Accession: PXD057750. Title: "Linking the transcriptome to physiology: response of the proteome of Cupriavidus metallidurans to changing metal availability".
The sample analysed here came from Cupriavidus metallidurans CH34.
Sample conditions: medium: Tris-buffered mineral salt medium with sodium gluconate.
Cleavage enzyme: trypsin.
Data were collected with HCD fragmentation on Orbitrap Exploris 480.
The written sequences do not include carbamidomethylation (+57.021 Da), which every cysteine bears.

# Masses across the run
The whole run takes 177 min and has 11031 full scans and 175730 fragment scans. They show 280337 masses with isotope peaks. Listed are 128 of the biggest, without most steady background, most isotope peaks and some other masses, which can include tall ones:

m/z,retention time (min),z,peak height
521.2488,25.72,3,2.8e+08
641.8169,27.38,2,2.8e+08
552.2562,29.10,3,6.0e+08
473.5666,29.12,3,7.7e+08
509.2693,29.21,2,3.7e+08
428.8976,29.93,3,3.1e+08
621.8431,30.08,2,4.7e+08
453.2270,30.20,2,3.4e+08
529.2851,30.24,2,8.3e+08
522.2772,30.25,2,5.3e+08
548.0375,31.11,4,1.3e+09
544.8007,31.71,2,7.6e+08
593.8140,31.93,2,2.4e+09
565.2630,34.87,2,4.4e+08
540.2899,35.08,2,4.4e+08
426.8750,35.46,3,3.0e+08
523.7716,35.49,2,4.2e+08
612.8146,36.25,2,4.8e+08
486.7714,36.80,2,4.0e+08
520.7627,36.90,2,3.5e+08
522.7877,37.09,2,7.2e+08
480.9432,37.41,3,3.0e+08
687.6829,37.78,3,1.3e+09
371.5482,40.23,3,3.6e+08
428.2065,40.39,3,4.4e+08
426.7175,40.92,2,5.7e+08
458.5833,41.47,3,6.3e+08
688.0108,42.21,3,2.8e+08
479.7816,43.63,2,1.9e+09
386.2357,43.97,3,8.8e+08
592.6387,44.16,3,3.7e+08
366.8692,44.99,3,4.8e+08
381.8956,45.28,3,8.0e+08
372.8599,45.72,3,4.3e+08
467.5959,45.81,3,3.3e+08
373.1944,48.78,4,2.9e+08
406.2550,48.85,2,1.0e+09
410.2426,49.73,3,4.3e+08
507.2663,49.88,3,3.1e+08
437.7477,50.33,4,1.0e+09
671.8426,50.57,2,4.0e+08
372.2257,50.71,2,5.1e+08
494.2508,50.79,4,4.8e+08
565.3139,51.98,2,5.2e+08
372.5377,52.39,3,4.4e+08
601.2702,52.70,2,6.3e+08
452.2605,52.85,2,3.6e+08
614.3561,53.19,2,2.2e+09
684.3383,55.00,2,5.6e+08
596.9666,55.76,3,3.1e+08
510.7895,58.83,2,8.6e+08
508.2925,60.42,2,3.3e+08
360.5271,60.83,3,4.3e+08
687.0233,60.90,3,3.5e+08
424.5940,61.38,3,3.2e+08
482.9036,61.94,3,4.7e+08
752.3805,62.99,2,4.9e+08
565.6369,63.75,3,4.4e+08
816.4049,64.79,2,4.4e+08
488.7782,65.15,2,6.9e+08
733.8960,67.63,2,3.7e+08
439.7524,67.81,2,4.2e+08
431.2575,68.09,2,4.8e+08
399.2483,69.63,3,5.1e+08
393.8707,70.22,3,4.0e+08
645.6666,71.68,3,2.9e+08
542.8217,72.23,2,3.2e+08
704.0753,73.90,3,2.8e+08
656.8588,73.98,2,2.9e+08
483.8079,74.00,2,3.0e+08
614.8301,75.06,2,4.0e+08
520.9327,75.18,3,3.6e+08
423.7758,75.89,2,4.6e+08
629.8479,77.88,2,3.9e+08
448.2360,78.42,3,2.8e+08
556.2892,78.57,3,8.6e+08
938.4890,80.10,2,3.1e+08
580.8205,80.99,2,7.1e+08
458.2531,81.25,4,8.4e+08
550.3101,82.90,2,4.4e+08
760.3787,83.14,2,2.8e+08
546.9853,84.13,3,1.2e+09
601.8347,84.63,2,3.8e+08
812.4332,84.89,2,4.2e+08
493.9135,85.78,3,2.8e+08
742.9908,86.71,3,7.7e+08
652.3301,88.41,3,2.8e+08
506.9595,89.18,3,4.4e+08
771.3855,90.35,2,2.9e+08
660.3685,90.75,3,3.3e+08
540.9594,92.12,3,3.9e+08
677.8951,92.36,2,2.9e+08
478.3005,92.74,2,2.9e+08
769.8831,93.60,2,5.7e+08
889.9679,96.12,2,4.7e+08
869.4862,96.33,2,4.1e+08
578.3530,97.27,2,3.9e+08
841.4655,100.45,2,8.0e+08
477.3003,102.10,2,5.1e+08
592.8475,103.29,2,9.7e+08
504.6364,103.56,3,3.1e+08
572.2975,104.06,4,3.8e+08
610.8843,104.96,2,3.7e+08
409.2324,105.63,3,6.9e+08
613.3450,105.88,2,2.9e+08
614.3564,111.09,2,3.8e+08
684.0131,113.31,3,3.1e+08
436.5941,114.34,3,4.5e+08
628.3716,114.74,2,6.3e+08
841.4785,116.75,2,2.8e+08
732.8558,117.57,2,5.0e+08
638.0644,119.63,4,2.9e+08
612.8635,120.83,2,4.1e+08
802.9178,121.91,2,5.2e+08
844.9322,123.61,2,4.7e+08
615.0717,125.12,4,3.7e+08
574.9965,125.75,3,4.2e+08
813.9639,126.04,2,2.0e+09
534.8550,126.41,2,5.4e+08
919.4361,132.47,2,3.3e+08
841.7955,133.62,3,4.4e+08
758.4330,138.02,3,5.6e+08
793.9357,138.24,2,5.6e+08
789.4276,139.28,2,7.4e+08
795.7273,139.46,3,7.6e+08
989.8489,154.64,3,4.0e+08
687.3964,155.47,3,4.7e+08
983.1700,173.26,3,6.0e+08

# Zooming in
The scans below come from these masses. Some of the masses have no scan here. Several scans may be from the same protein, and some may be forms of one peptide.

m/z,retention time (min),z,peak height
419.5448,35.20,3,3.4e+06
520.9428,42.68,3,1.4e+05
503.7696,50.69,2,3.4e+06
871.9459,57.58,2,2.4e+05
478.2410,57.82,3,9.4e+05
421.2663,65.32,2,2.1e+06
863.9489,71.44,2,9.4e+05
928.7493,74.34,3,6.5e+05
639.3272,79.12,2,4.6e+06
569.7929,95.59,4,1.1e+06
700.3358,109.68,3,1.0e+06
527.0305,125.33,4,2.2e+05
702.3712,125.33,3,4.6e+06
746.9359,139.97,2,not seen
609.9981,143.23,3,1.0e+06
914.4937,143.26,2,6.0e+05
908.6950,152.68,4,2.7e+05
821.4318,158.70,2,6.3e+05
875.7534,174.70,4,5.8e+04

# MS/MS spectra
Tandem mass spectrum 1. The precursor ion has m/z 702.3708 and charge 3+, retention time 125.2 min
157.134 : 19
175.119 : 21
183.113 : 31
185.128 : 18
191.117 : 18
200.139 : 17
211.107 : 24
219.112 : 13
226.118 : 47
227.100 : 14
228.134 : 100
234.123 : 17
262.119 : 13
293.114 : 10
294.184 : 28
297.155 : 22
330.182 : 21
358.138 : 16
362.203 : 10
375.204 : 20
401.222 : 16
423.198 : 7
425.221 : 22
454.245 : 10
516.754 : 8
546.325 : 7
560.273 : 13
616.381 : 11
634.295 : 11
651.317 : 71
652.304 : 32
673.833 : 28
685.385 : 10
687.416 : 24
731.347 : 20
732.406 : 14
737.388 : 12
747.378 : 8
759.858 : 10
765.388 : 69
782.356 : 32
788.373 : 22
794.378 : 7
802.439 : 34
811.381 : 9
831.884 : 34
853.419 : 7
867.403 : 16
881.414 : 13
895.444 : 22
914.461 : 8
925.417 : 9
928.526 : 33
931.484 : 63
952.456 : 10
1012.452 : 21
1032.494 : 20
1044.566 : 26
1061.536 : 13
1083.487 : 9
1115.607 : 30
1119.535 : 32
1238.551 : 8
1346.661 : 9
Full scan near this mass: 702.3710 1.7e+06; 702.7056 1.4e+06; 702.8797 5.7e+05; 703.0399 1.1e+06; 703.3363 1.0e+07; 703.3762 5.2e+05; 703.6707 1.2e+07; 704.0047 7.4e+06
Fragment matches: y1+ +R 175.119, y5+ 616.381, y6+ +A 687.416, y7+ +D 802.439, y8+ +E 931.484, y9+ +I 1044.566, y10+ +A 1115.607, b4+ 423.198, b7+ +GTA 652.304, b8+ +L 765.388, b11+ +PQA 1061.536, y8-NH3+ 914.461, b7-H2O+ 634.295, b8-H2O+ 747.378, int(PQA) 297.155
Candidates, best first: {"GVHEGTALPQAIEDATNLLR": 0.99}
Source protein: tRNA and rRNA cytosine-C5-methylase (Sun protein) (sun, Q1LHE2)

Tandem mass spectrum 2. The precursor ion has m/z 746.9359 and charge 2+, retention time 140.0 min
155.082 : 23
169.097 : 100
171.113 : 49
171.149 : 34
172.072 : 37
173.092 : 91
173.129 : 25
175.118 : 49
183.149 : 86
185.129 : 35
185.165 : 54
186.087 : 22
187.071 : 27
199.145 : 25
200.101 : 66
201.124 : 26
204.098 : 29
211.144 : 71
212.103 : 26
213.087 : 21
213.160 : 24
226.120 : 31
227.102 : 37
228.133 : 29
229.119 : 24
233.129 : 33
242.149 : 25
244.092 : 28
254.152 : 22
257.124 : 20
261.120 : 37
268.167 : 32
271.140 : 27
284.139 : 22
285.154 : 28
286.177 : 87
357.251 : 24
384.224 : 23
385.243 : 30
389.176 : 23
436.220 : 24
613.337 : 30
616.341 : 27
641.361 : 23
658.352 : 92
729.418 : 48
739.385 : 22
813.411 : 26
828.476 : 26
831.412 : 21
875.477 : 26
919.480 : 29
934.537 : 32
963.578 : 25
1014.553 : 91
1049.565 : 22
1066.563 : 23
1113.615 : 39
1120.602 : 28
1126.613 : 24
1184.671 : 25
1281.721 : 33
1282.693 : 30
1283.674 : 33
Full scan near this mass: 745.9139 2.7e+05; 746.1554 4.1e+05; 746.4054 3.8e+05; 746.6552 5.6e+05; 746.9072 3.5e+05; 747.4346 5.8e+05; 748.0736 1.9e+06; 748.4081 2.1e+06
Fragment matches: no ion series assigned
Candidates, best first: no confident match

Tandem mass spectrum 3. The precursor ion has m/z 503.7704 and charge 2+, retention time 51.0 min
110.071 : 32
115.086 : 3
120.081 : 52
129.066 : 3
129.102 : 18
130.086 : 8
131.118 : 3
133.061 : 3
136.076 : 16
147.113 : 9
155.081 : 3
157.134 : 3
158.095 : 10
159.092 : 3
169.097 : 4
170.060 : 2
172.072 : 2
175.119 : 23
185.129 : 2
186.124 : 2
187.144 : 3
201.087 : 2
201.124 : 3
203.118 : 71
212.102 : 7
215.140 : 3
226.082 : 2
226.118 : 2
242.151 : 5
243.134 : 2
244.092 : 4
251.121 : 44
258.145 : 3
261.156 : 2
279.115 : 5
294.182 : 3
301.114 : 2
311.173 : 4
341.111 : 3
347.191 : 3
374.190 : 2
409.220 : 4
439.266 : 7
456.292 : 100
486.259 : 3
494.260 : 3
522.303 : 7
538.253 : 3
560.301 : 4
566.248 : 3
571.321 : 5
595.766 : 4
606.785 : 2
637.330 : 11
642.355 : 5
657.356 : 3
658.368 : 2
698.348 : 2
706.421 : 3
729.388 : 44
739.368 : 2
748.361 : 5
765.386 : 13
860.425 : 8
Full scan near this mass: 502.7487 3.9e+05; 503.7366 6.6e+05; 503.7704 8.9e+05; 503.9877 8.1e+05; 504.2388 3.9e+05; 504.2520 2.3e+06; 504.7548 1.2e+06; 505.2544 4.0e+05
Fragment matches: y1+ +R 175.119, y3+ +AY 409.220, y4+ +L 522.303, y5+ +D 637.330, y6+ +Q 765.386, b2+ +GA 129.066, b3+ +I 242.151, y1-NH3+ 158.095, y6-NH3+ 748.361, y6-H2O++ 374.190, imm(Y) 136.076
Candidates, best first: {"GAIQDLAYR": 0.90}
Source protein: tRNA and rRNA cytosine-C5-methylase (Sun protein) (sun, Q1LHE2)
Further peaks fit a co-eluting peptide: FMSADPALR (2+, m/z 504.25): b2+ 279.115, y4+ 456.292, y5+ 571.321, y6+ 642.355, y7+ 729.388, y8+ 860.425

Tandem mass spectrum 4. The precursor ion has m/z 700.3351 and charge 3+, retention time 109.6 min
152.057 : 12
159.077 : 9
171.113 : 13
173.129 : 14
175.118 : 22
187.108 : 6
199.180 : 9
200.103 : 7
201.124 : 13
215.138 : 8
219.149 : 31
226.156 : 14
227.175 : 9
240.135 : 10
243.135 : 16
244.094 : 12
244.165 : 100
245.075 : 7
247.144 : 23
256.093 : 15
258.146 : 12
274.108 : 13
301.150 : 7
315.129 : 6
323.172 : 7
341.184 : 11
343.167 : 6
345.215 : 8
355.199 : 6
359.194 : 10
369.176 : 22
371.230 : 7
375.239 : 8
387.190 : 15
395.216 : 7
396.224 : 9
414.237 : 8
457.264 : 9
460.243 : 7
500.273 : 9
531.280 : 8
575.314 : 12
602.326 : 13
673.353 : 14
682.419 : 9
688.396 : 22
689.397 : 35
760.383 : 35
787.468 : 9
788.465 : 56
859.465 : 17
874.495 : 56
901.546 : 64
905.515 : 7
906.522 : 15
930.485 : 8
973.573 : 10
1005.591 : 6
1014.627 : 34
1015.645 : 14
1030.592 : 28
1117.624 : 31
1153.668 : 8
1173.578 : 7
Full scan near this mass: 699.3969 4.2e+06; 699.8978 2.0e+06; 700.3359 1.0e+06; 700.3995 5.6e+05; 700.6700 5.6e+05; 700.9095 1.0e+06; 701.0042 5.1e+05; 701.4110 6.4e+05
Fragment matches: y2+ +PK 244.165, y3++ +E 187.108, y4+ +S 460.243, y5+ +A 531.280, y6+ +A 602.326, y7+ +A 673.353, y8+ +S 760.383, y9+ +V 859.465, y10+ +A 930.485, y12+ +DQ 1173.578, y2-H2O+ 226.156, y3-H2O+ 355.199, int(AVS-H2O) 240.135, int(AVS) 258.146, int(SAAA) 301.150, int(DQA) 315.129
Candidates, best first: {"GGYSDFTVVDQAVSAAASEPK": 0.99}
Source protein: tRNA and rRNA cytosine-C5-methylase (Sun protein) (sun, Q1LHE2)
Further peaks fit a co-eluting peptide: LGLSGVSVIAETVR (2+, m/z 700.91): b2+ 171.113, y1+ 175.118, b4+ 371.230, y3+ 375.239, y5+ 575.314, y6+ 688.396, y7+ 787.468, y9+ 973.573, y10+ 1030.592, y11+ 1117.624

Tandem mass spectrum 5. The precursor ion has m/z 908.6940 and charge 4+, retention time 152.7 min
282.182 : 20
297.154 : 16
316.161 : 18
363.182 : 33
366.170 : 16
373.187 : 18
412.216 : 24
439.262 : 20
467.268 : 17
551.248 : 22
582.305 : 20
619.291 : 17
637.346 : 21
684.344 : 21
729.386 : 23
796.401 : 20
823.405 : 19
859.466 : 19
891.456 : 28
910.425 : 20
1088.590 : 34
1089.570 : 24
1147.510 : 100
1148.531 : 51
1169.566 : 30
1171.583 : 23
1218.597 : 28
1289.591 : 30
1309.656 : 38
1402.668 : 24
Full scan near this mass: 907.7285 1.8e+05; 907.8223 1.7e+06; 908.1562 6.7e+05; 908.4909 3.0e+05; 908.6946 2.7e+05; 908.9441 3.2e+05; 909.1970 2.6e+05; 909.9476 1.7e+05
Fragment matches: y3+ +GMR 363.182, y10+ 1147.510, y12+ +AA 1289.591, y13+ +L 1402.668, b3+ +AFP 316.161, b7+ 729.386, int(PVSQ) 412.216
Candidates, best first: {"AFPVSQVPGFATGDVSVQDAGAQLAAPLCEVADGMR": 0.60}
Source protein: tRNA and rRNA cytosine-C5-methylase (Sun protein) (sun, Q1LHE2), if the peptide is right

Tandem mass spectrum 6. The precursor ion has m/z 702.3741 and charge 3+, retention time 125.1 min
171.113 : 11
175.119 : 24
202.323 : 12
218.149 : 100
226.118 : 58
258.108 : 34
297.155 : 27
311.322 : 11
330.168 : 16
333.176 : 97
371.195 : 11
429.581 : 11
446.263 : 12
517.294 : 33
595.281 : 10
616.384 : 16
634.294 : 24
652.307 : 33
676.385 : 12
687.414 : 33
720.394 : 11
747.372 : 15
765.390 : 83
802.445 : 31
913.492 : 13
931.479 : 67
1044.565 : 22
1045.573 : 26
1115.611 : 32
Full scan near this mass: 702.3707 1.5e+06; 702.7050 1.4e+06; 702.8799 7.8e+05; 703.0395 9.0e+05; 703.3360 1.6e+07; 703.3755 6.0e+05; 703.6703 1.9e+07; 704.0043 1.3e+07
The same precursor as scan 1 and at about the same time. Recurring here: scan 1's b8+, y1+, y5+, y6+, y7+, y8+, y9+ and y10+.
Fragment matches: y1+ +R 175.119, y5+ 616.384, y6+ +A 687.414, y7+ +D 802.445, y8+ +E 931.479, y9+ +I 1044.565, y10+ +A 1115.611, b7+ 652.307, b8+ +L 765.390, b7-H2O+ 634.294, b8-H2O+ 747.372, int(PQ) 226.118, int(PQA) 297.155, y9+ isotope 1045.573
Candidates, best first: {"GVHEGTALPQAIEDATNLLR": 0.90}
Source protein: tRNA and rRNA cytosine-C5-methylase (Sun protein) (sun, Q1LHE2)

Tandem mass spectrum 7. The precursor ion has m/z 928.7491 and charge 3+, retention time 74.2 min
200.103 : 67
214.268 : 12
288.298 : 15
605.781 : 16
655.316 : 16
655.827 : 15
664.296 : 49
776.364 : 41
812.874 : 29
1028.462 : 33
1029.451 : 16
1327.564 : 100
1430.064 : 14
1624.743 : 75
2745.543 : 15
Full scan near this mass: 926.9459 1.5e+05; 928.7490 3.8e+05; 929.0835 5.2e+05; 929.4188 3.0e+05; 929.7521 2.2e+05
Fragment matches: y6+ 776.364, y8+ +HD 1028.462, y11+ +PSD 1327.564, y11++ 664.296, y14+ +PSL 1624.743, y14++ 812.874, b2+ +AQ 200.103
Candidates, best first: {"AQETAGTNMAGQPSLPSDHDGFYYAR": 0.60}
Source protein: tRNA and rRNA cytosine-C5-methylase (Sun protein) (sun, Q1LHE2), if the peptide is right

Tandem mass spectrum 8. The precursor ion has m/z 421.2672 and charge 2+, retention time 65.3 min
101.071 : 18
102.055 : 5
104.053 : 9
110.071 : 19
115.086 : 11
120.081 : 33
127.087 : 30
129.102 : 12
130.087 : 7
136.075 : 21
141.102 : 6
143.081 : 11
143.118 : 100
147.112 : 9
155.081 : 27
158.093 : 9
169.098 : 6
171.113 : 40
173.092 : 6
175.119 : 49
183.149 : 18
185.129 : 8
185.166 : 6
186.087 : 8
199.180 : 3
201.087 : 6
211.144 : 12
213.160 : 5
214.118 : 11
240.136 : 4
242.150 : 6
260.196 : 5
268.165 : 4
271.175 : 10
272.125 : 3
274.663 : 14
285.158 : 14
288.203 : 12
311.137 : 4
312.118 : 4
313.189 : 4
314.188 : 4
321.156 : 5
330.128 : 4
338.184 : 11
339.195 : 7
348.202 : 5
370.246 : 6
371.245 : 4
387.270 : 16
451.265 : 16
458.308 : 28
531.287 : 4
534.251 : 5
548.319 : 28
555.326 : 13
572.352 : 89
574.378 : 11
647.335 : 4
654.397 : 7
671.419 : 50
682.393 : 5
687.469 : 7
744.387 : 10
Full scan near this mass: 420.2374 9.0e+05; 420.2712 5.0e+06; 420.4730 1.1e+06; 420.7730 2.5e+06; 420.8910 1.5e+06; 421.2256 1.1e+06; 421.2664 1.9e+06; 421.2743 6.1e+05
Fragment matches: y1+ +R 175.119, y2+ +L 288.203, y3+ +V 387.270, y4+ +A 458.308, y5+ +N 572.352, y6+ +V 671.419, b2+ +GL 171.113, y1-NH3+ 158.093, y2-NH3+ 271.175, y3-NH3+ 370.246, y5-NH3+ 555.326, y6-NH3+ 654.397, a2+ 143.118, int(LV-CO) 185.166, int(NA) 186.087, int(LV) 213.160, int(VN) 214.118
Candidates, best first: {"GLVNAVLR": 0.99}
Source protein: tRNA and rRNA cytosine-C5-methylase (Sun protein) (sun, Q1LHE2)

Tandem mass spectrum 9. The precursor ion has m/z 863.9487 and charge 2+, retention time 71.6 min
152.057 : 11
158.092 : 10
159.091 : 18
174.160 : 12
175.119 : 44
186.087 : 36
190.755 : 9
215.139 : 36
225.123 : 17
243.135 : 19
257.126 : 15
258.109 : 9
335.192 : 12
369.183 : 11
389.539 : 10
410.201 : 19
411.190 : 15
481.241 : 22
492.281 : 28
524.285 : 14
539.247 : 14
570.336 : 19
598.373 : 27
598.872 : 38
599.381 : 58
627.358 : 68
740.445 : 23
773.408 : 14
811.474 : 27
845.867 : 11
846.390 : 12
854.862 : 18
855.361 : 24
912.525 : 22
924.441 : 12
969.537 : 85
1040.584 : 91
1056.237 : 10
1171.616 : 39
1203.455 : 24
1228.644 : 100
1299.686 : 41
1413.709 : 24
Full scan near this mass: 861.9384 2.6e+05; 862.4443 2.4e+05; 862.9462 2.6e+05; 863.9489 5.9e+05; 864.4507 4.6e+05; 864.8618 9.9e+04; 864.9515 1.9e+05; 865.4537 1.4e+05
Fragment matches: y1+ +R 175.119, y5+ 570.336, y6+ +G 627.358, y7+ +I 740.445, y8+ +A 811.474, y9+ +T 912.525, y10+ +G 969.537, y11+ +A 1040.584, y12+ +M 1171.616, y13+ +G 1228.644, y14+ +A 1299.686, y15+ +N 1413.709, b2+ +EL 243.135, y1-NH3+ 158.092, b2-H2O+ 225.123, b4-H2O+ 410.201, b4-NH3+ 411.190, b5-H2O+ 481.241, b6-NH3+ 539.247, a2+ 215.139, int(AN) 186.087, int(ANA) 257.126
Candidates, best first: {"ELANAGMAGTAIGPQAVR": 0.99}
Source protein: tRNA and rRNA cytosine-C5-methylase (Sun protein) (sun, Q1LHE2)

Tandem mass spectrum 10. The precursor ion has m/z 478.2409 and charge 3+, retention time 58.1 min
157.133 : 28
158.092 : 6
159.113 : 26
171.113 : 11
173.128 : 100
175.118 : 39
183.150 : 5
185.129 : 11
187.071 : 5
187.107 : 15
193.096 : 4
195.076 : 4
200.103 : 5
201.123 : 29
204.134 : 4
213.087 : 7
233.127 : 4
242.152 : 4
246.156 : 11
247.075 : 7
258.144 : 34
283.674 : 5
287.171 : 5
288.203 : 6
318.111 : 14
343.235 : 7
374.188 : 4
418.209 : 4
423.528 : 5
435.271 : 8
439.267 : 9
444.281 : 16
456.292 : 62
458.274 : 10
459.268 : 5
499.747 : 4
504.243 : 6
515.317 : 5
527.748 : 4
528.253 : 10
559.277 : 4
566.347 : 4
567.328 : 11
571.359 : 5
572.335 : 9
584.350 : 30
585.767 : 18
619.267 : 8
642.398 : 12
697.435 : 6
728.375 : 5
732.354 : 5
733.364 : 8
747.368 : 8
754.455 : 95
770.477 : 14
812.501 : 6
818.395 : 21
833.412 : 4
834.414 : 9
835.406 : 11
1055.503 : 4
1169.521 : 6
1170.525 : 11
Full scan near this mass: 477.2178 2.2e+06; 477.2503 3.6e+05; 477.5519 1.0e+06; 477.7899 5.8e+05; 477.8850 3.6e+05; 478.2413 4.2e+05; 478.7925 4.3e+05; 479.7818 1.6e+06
Fragment matches: y1+ +R 175.118, y2+ +A 246.156, y4+ +EE 504.243, y5+ +D 619.267, y6+ +K 747.368, y6++ 374.188, y7+ +A 818.395, y10++ +DAI 559.277, b2+ +AL 185.129, y1-NH3+ 158.092, b11-NH3+ 1170.525, b11-NH3++ 585.767, a2+ 157.133, int(MDA) 318.111
Candidates, best first: {"ALMDAIAKDEEAR": 0.99}
Source protein: tRNA and rRNA cytosine-C5-methylase (Sun protein) (sun, Q1LHE2)
Further peaks fit a co-eluting peptide: SLGLQPIAR (2+, m/z 477.79): b2+ 201.123, b3+ 258.144, y4+ 456.292, y5+ 584.350, y6+ 697.435, y7+ 754.455

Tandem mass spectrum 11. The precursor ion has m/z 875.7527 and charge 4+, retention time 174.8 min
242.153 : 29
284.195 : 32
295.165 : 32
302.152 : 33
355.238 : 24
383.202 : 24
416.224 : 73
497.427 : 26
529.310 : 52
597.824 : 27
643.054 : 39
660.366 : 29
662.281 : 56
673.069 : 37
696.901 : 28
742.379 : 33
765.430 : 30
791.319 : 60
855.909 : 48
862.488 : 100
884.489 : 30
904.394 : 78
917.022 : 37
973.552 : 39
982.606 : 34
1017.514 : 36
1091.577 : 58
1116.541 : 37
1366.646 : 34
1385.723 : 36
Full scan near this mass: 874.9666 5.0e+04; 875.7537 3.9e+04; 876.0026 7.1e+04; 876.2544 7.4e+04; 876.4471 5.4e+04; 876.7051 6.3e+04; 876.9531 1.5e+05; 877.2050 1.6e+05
Fragment matches: y6+ 662.281, y7+ +E 791.319, y8+ +L 904.394, y13+ 1385.723, b3+ +ALV 284.195, b9+ 982.606
Candidates, best first: {"ALVTQLVTRPPGALVDSLLAVALALLLEGEEGDR": 0.60}
Source protein: tRNA and rRNA cytosine-C5-methylase (Sun protein) (sun, Q1LHE2), if the peptide is right
Further peaks fit a co-eluting peptide: AVMLAANAIVAGEAEIVVAGGMENMSAAPHVLPGSR (4+, m/z 876.70): b3+ 302.152, y4+ 416.224, y5+ 529.310, y8+ 862.488

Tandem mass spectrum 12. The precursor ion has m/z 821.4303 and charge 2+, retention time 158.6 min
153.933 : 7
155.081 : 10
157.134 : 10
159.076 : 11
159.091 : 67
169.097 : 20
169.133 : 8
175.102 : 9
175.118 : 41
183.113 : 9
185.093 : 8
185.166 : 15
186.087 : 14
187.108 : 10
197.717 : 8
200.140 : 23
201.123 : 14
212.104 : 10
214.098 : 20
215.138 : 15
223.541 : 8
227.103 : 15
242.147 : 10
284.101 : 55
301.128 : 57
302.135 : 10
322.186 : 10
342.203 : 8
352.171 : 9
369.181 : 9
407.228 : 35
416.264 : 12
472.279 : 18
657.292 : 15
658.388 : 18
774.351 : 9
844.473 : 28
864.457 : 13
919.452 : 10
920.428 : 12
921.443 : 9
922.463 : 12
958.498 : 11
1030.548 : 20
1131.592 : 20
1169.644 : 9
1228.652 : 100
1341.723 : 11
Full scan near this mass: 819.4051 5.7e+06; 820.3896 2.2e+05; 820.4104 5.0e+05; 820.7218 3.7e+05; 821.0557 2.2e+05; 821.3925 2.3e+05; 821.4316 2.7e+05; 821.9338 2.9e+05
Fragment matches: y1+ +R 175.118, y3+ +QL 416.264, y5+ +LE 658.388, y6+ +W 844.473, y7+ +W 1030.548, y8+ +T 1131.592, y9+ +P 1228.652, y10+ +L 1341.723, b2+ +WN 301.128, b2-NH3+ 284.101, imm(W) 159.091
Candidates, best first: {"WNLPTWWLEQLR": 0.99}
Source protein: tRNA and rRNA cytosine-C5-methylase (Sun protein) (sun, Q1LHE2)

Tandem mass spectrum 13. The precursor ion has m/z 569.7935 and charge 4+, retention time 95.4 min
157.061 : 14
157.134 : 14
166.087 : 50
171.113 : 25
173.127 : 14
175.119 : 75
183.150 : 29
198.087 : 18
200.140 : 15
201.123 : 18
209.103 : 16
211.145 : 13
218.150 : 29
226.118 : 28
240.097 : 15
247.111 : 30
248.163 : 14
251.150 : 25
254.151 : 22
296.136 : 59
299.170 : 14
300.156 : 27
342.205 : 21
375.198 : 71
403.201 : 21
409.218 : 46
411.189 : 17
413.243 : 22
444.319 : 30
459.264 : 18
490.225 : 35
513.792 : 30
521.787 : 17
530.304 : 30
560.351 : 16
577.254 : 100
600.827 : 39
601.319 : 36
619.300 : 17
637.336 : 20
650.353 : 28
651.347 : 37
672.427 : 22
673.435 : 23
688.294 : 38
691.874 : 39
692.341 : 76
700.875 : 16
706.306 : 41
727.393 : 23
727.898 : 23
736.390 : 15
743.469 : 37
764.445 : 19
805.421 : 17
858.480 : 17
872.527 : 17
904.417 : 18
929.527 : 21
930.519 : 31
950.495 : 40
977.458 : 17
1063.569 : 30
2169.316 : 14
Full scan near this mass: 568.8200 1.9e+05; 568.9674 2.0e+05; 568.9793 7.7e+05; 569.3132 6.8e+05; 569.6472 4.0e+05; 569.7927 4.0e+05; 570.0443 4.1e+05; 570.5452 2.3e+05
Fragment matches: y1+ +R 175.119, y3+ +AE 375.198, y4+ +D 490.225, y5+ +S 577.254, y6+ +E 706.306, y9+ +TAV 977.458, b3+ +TGH 296.136, b4+ +L 409.218, b6+ +LE 651.347, b7+ +L 764.445, b9+ +AD 950.495, b10+ +I 1063.569, b11++ +H 600.827, b12++ +V 650.353, b13++ +T 700.875, b14++ +A 736.390, y6-H2O+ 688.294, b13-H2O++ 691.874, b14-H2O++ 727.393, int(AV) 171.113, int(VT-CO) 173.127, int(VT) 201.123, int(HL) 251.150, int(LAD) 300.156, int(LADI) 413.243, b14-H2O++ isotope 727.898
Candidates, best first: {"TGHLLELADIHVTAVESDAER": 0.99}
Source protein: tRNA and rRNA cytosine-C5-methylase (Sun protein) (sun, Q1LHE2)

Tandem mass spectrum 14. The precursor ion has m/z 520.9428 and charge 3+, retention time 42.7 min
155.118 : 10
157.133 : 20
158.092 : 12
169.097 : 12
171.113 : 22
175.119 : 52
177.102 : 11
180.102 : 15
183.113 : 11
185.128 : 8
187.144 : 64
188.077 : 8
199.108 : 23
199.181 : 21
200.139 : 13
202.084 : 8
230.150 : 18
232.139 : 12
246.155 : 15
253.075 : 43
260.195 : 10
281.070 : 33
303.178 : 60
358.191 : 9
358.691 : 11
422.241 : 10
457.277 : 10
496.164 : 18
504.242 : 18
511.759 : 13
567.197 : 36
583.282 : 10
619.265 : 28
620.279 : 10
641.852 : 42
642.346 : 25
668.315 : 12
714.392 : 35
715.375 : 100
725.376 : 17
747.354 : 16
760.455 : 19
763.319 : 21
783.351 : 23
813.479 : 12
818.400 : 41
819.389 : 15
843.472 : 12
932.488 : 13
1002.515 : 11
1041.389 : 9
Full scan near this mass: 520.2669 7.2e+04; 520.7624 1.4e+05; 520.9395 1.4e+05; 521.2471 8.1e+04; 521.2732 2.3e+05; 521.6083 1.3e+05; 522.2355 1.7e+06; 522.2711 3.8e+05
Relative to scan 10, this peptide measures about 128.11 Da heavier. Shared peaks include that scan's y1+, y2+, y4+, y5+, y6+ and y7+.
Fragment matches: y1+ +R 175.119, y2+ +A 246.155, y4+ +EE 504.242, y5+ +D 619.265, y6+ +K 747.354, y7+ +A 818.400, y9+ +AI 1002.515, b2+ +KA 200.139, y1-NH3+ 158.092, b2-NH3+ 183.113
Candidates, best first: {"KALMDAIAKDEEAR": 0.90}
Source protein: tRNA and rRNA cytosine-C5-methylase (Sun protein) (sun, Q1LHE2)

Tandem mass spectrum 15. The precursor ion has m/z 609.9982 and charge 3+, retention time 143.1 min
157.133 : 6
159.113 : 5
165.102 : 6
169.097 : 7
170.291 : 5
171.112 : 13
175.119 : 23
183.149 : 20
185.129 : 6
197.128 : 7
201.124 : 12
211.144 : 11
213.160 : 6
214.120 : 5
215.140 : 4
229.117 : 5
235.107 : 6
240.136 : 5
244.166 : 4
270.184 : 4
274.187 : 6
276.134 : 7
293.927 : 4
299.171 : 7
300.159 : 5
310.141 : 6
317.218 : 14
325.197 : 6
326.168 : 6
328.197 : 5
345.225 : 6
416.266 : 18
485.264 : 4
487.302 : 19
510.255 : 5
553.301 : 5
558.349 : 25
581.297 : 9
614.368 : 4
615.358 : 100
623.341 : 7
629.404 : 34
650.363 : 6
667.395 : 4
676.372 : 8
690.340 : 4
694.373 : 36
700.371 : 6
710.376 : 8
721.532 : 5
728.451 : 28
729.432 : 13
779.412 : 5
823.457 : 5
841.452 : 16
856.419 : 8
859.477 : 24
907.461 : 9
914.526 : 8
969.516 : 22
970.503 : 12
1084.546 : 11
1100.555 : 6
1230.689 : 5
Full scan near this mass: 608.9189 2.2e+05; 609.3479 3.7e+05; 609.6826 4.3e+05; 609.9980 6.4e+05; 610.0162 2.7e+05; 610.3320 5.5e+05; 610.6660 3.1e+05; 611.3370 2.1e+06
Fragment matches: y1+ +R 175.119, y2+ +V 274.187, y3+ +A 345.225, y4+ +A 416.266, y5+ +A 487.302, y7+ +GA 615.358, y8+ +L 728.451, y9+ +M 859.477, b2+ +LP 211.144, b5+ +PDS 510.255, b6+ +L 623.341, b7+ +A 694.373, b8+ +F 841.452, b9+ +Q 969.516, b10+ +M 1100.555, y3-NH3+ 328.197, y10-NH3+ 970.503, b7-H2O+ 676.372, a2+ 183.149, int(LA-CO) 157.133, int(LG) 171.112, int(LA) 185.129, int(SL) 201.124, int(AAA) 214.120, int(FQ) 276.134, int(PPD) 310.141, int(PPDSLA) 581.297
Candidates, best first: {"LPPDSLAFQMLGAAAAVR": 0.98}
Source protein: tRNA and rRNA cytosine-C5-methylase (Sun protein) (sun, Q1LHE2)

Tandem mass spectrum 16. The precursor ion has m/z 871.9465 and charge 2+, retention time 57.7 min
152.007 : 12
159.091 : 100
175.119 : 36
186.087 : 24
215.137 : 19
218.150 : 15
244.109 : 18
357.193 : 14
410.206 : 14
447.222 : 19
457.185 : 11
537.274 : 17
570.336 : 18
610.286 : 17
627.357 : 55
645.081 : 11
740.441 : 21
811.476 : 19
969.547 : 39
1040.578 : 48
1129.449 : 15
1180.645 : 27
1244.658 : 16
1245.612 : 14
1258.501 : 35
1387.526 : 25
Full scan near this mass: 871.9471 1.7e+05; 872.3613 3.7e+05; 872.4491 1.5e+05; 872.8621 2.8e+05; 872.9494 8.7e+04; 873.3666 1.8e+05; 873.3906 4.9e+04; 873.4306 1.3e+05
Against scan 9, the neutral mass is about 16.00 Da heavier. Shared peaks include scan 9's y1+, y5+, y6+, y7+, y8+, y10+ and y11+.
Fragment matches: y1+ +R 175.119, y5+ 570.336, y6+ +G 627.357, y7+ +I 740.441, y8+ +A 811.476, y10+ +GT 969.547, y11+ +A 1040.578, y13-CH4SO+ 1180.645, b4-H2O+ 410.206, a2+ 215.137, int(AN) 186.087
Candidates, best first: {"ELANAGM[Oxidation]AGTAIGPQAVR": 0.90}
Source protein: tRNA and rRNA cytosine-C5-methylase (Sun protein) (sun, Q1LHE2)

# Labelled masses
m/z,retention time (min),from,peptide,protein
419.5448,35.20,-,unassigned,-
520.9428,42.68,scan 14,KALMDAIAKDEEAR,sun
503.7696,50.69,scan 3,GAIQDLAYR,sun
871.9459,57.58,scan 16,ELANAGM[Oxidation]AGTAIGPQAVR,sun
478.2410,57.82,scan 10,ALMDAIAKDEEAR,sun
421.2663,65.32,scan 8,GLVNAVLR,sun
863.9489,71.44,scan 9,ELANAGMAGTAIGPQAVR,sun
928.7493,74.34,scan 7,AQETAGTNMAGQPSLPSDHDGFYYAR (uncertain),"sun, if the peptide is right"
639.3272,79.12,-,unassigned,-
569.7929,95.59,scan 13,TGHLLELADIHVTAVESDAER,sun
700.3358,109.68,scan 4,GGYSDFTVVDQAVSAAASEPK,sun
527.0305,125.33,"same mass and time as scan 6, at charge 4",GVHEGTALPQAIEDATNLLR,sun
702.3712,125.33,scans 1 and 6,GVHEGTALPQAIEDATNLLR,sun
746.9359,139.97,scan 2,unassigned,-
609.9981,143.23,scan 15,LPPDSLAFQMLGAAAAVR,sun
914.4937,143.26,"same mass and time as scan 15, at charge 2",LPPDSLAFQMLGAAAAVR,sun
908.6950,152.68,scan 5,AFPVSQVPGFATGDVSVQDAGAQLAAPLCEVADGMR (uncertain),"sun, if the peptide is right"
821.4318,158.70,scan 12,WNLPTWWLEQLR,sun
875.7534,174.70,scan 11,ALVTQLVTRPPGALVDSLLAVALALLLEGEEGDR (uncertain),"sun, if the peptide is right"

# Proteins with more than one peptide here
- Scans 1, 3, 4, 6, 8, 9, 10, 12, 13, 14, 15 and 16: 10 peptides of tRNA and rRNA cytosine-C5-methylase (Sun protein) (sun, Q1LHE2). These scans cover residues 3-40, 51-59, 108-128, 134-141, 148-173, 210-227 and 278-298 of its 457 residues. Scans 5, 7 and 11 may belong here too.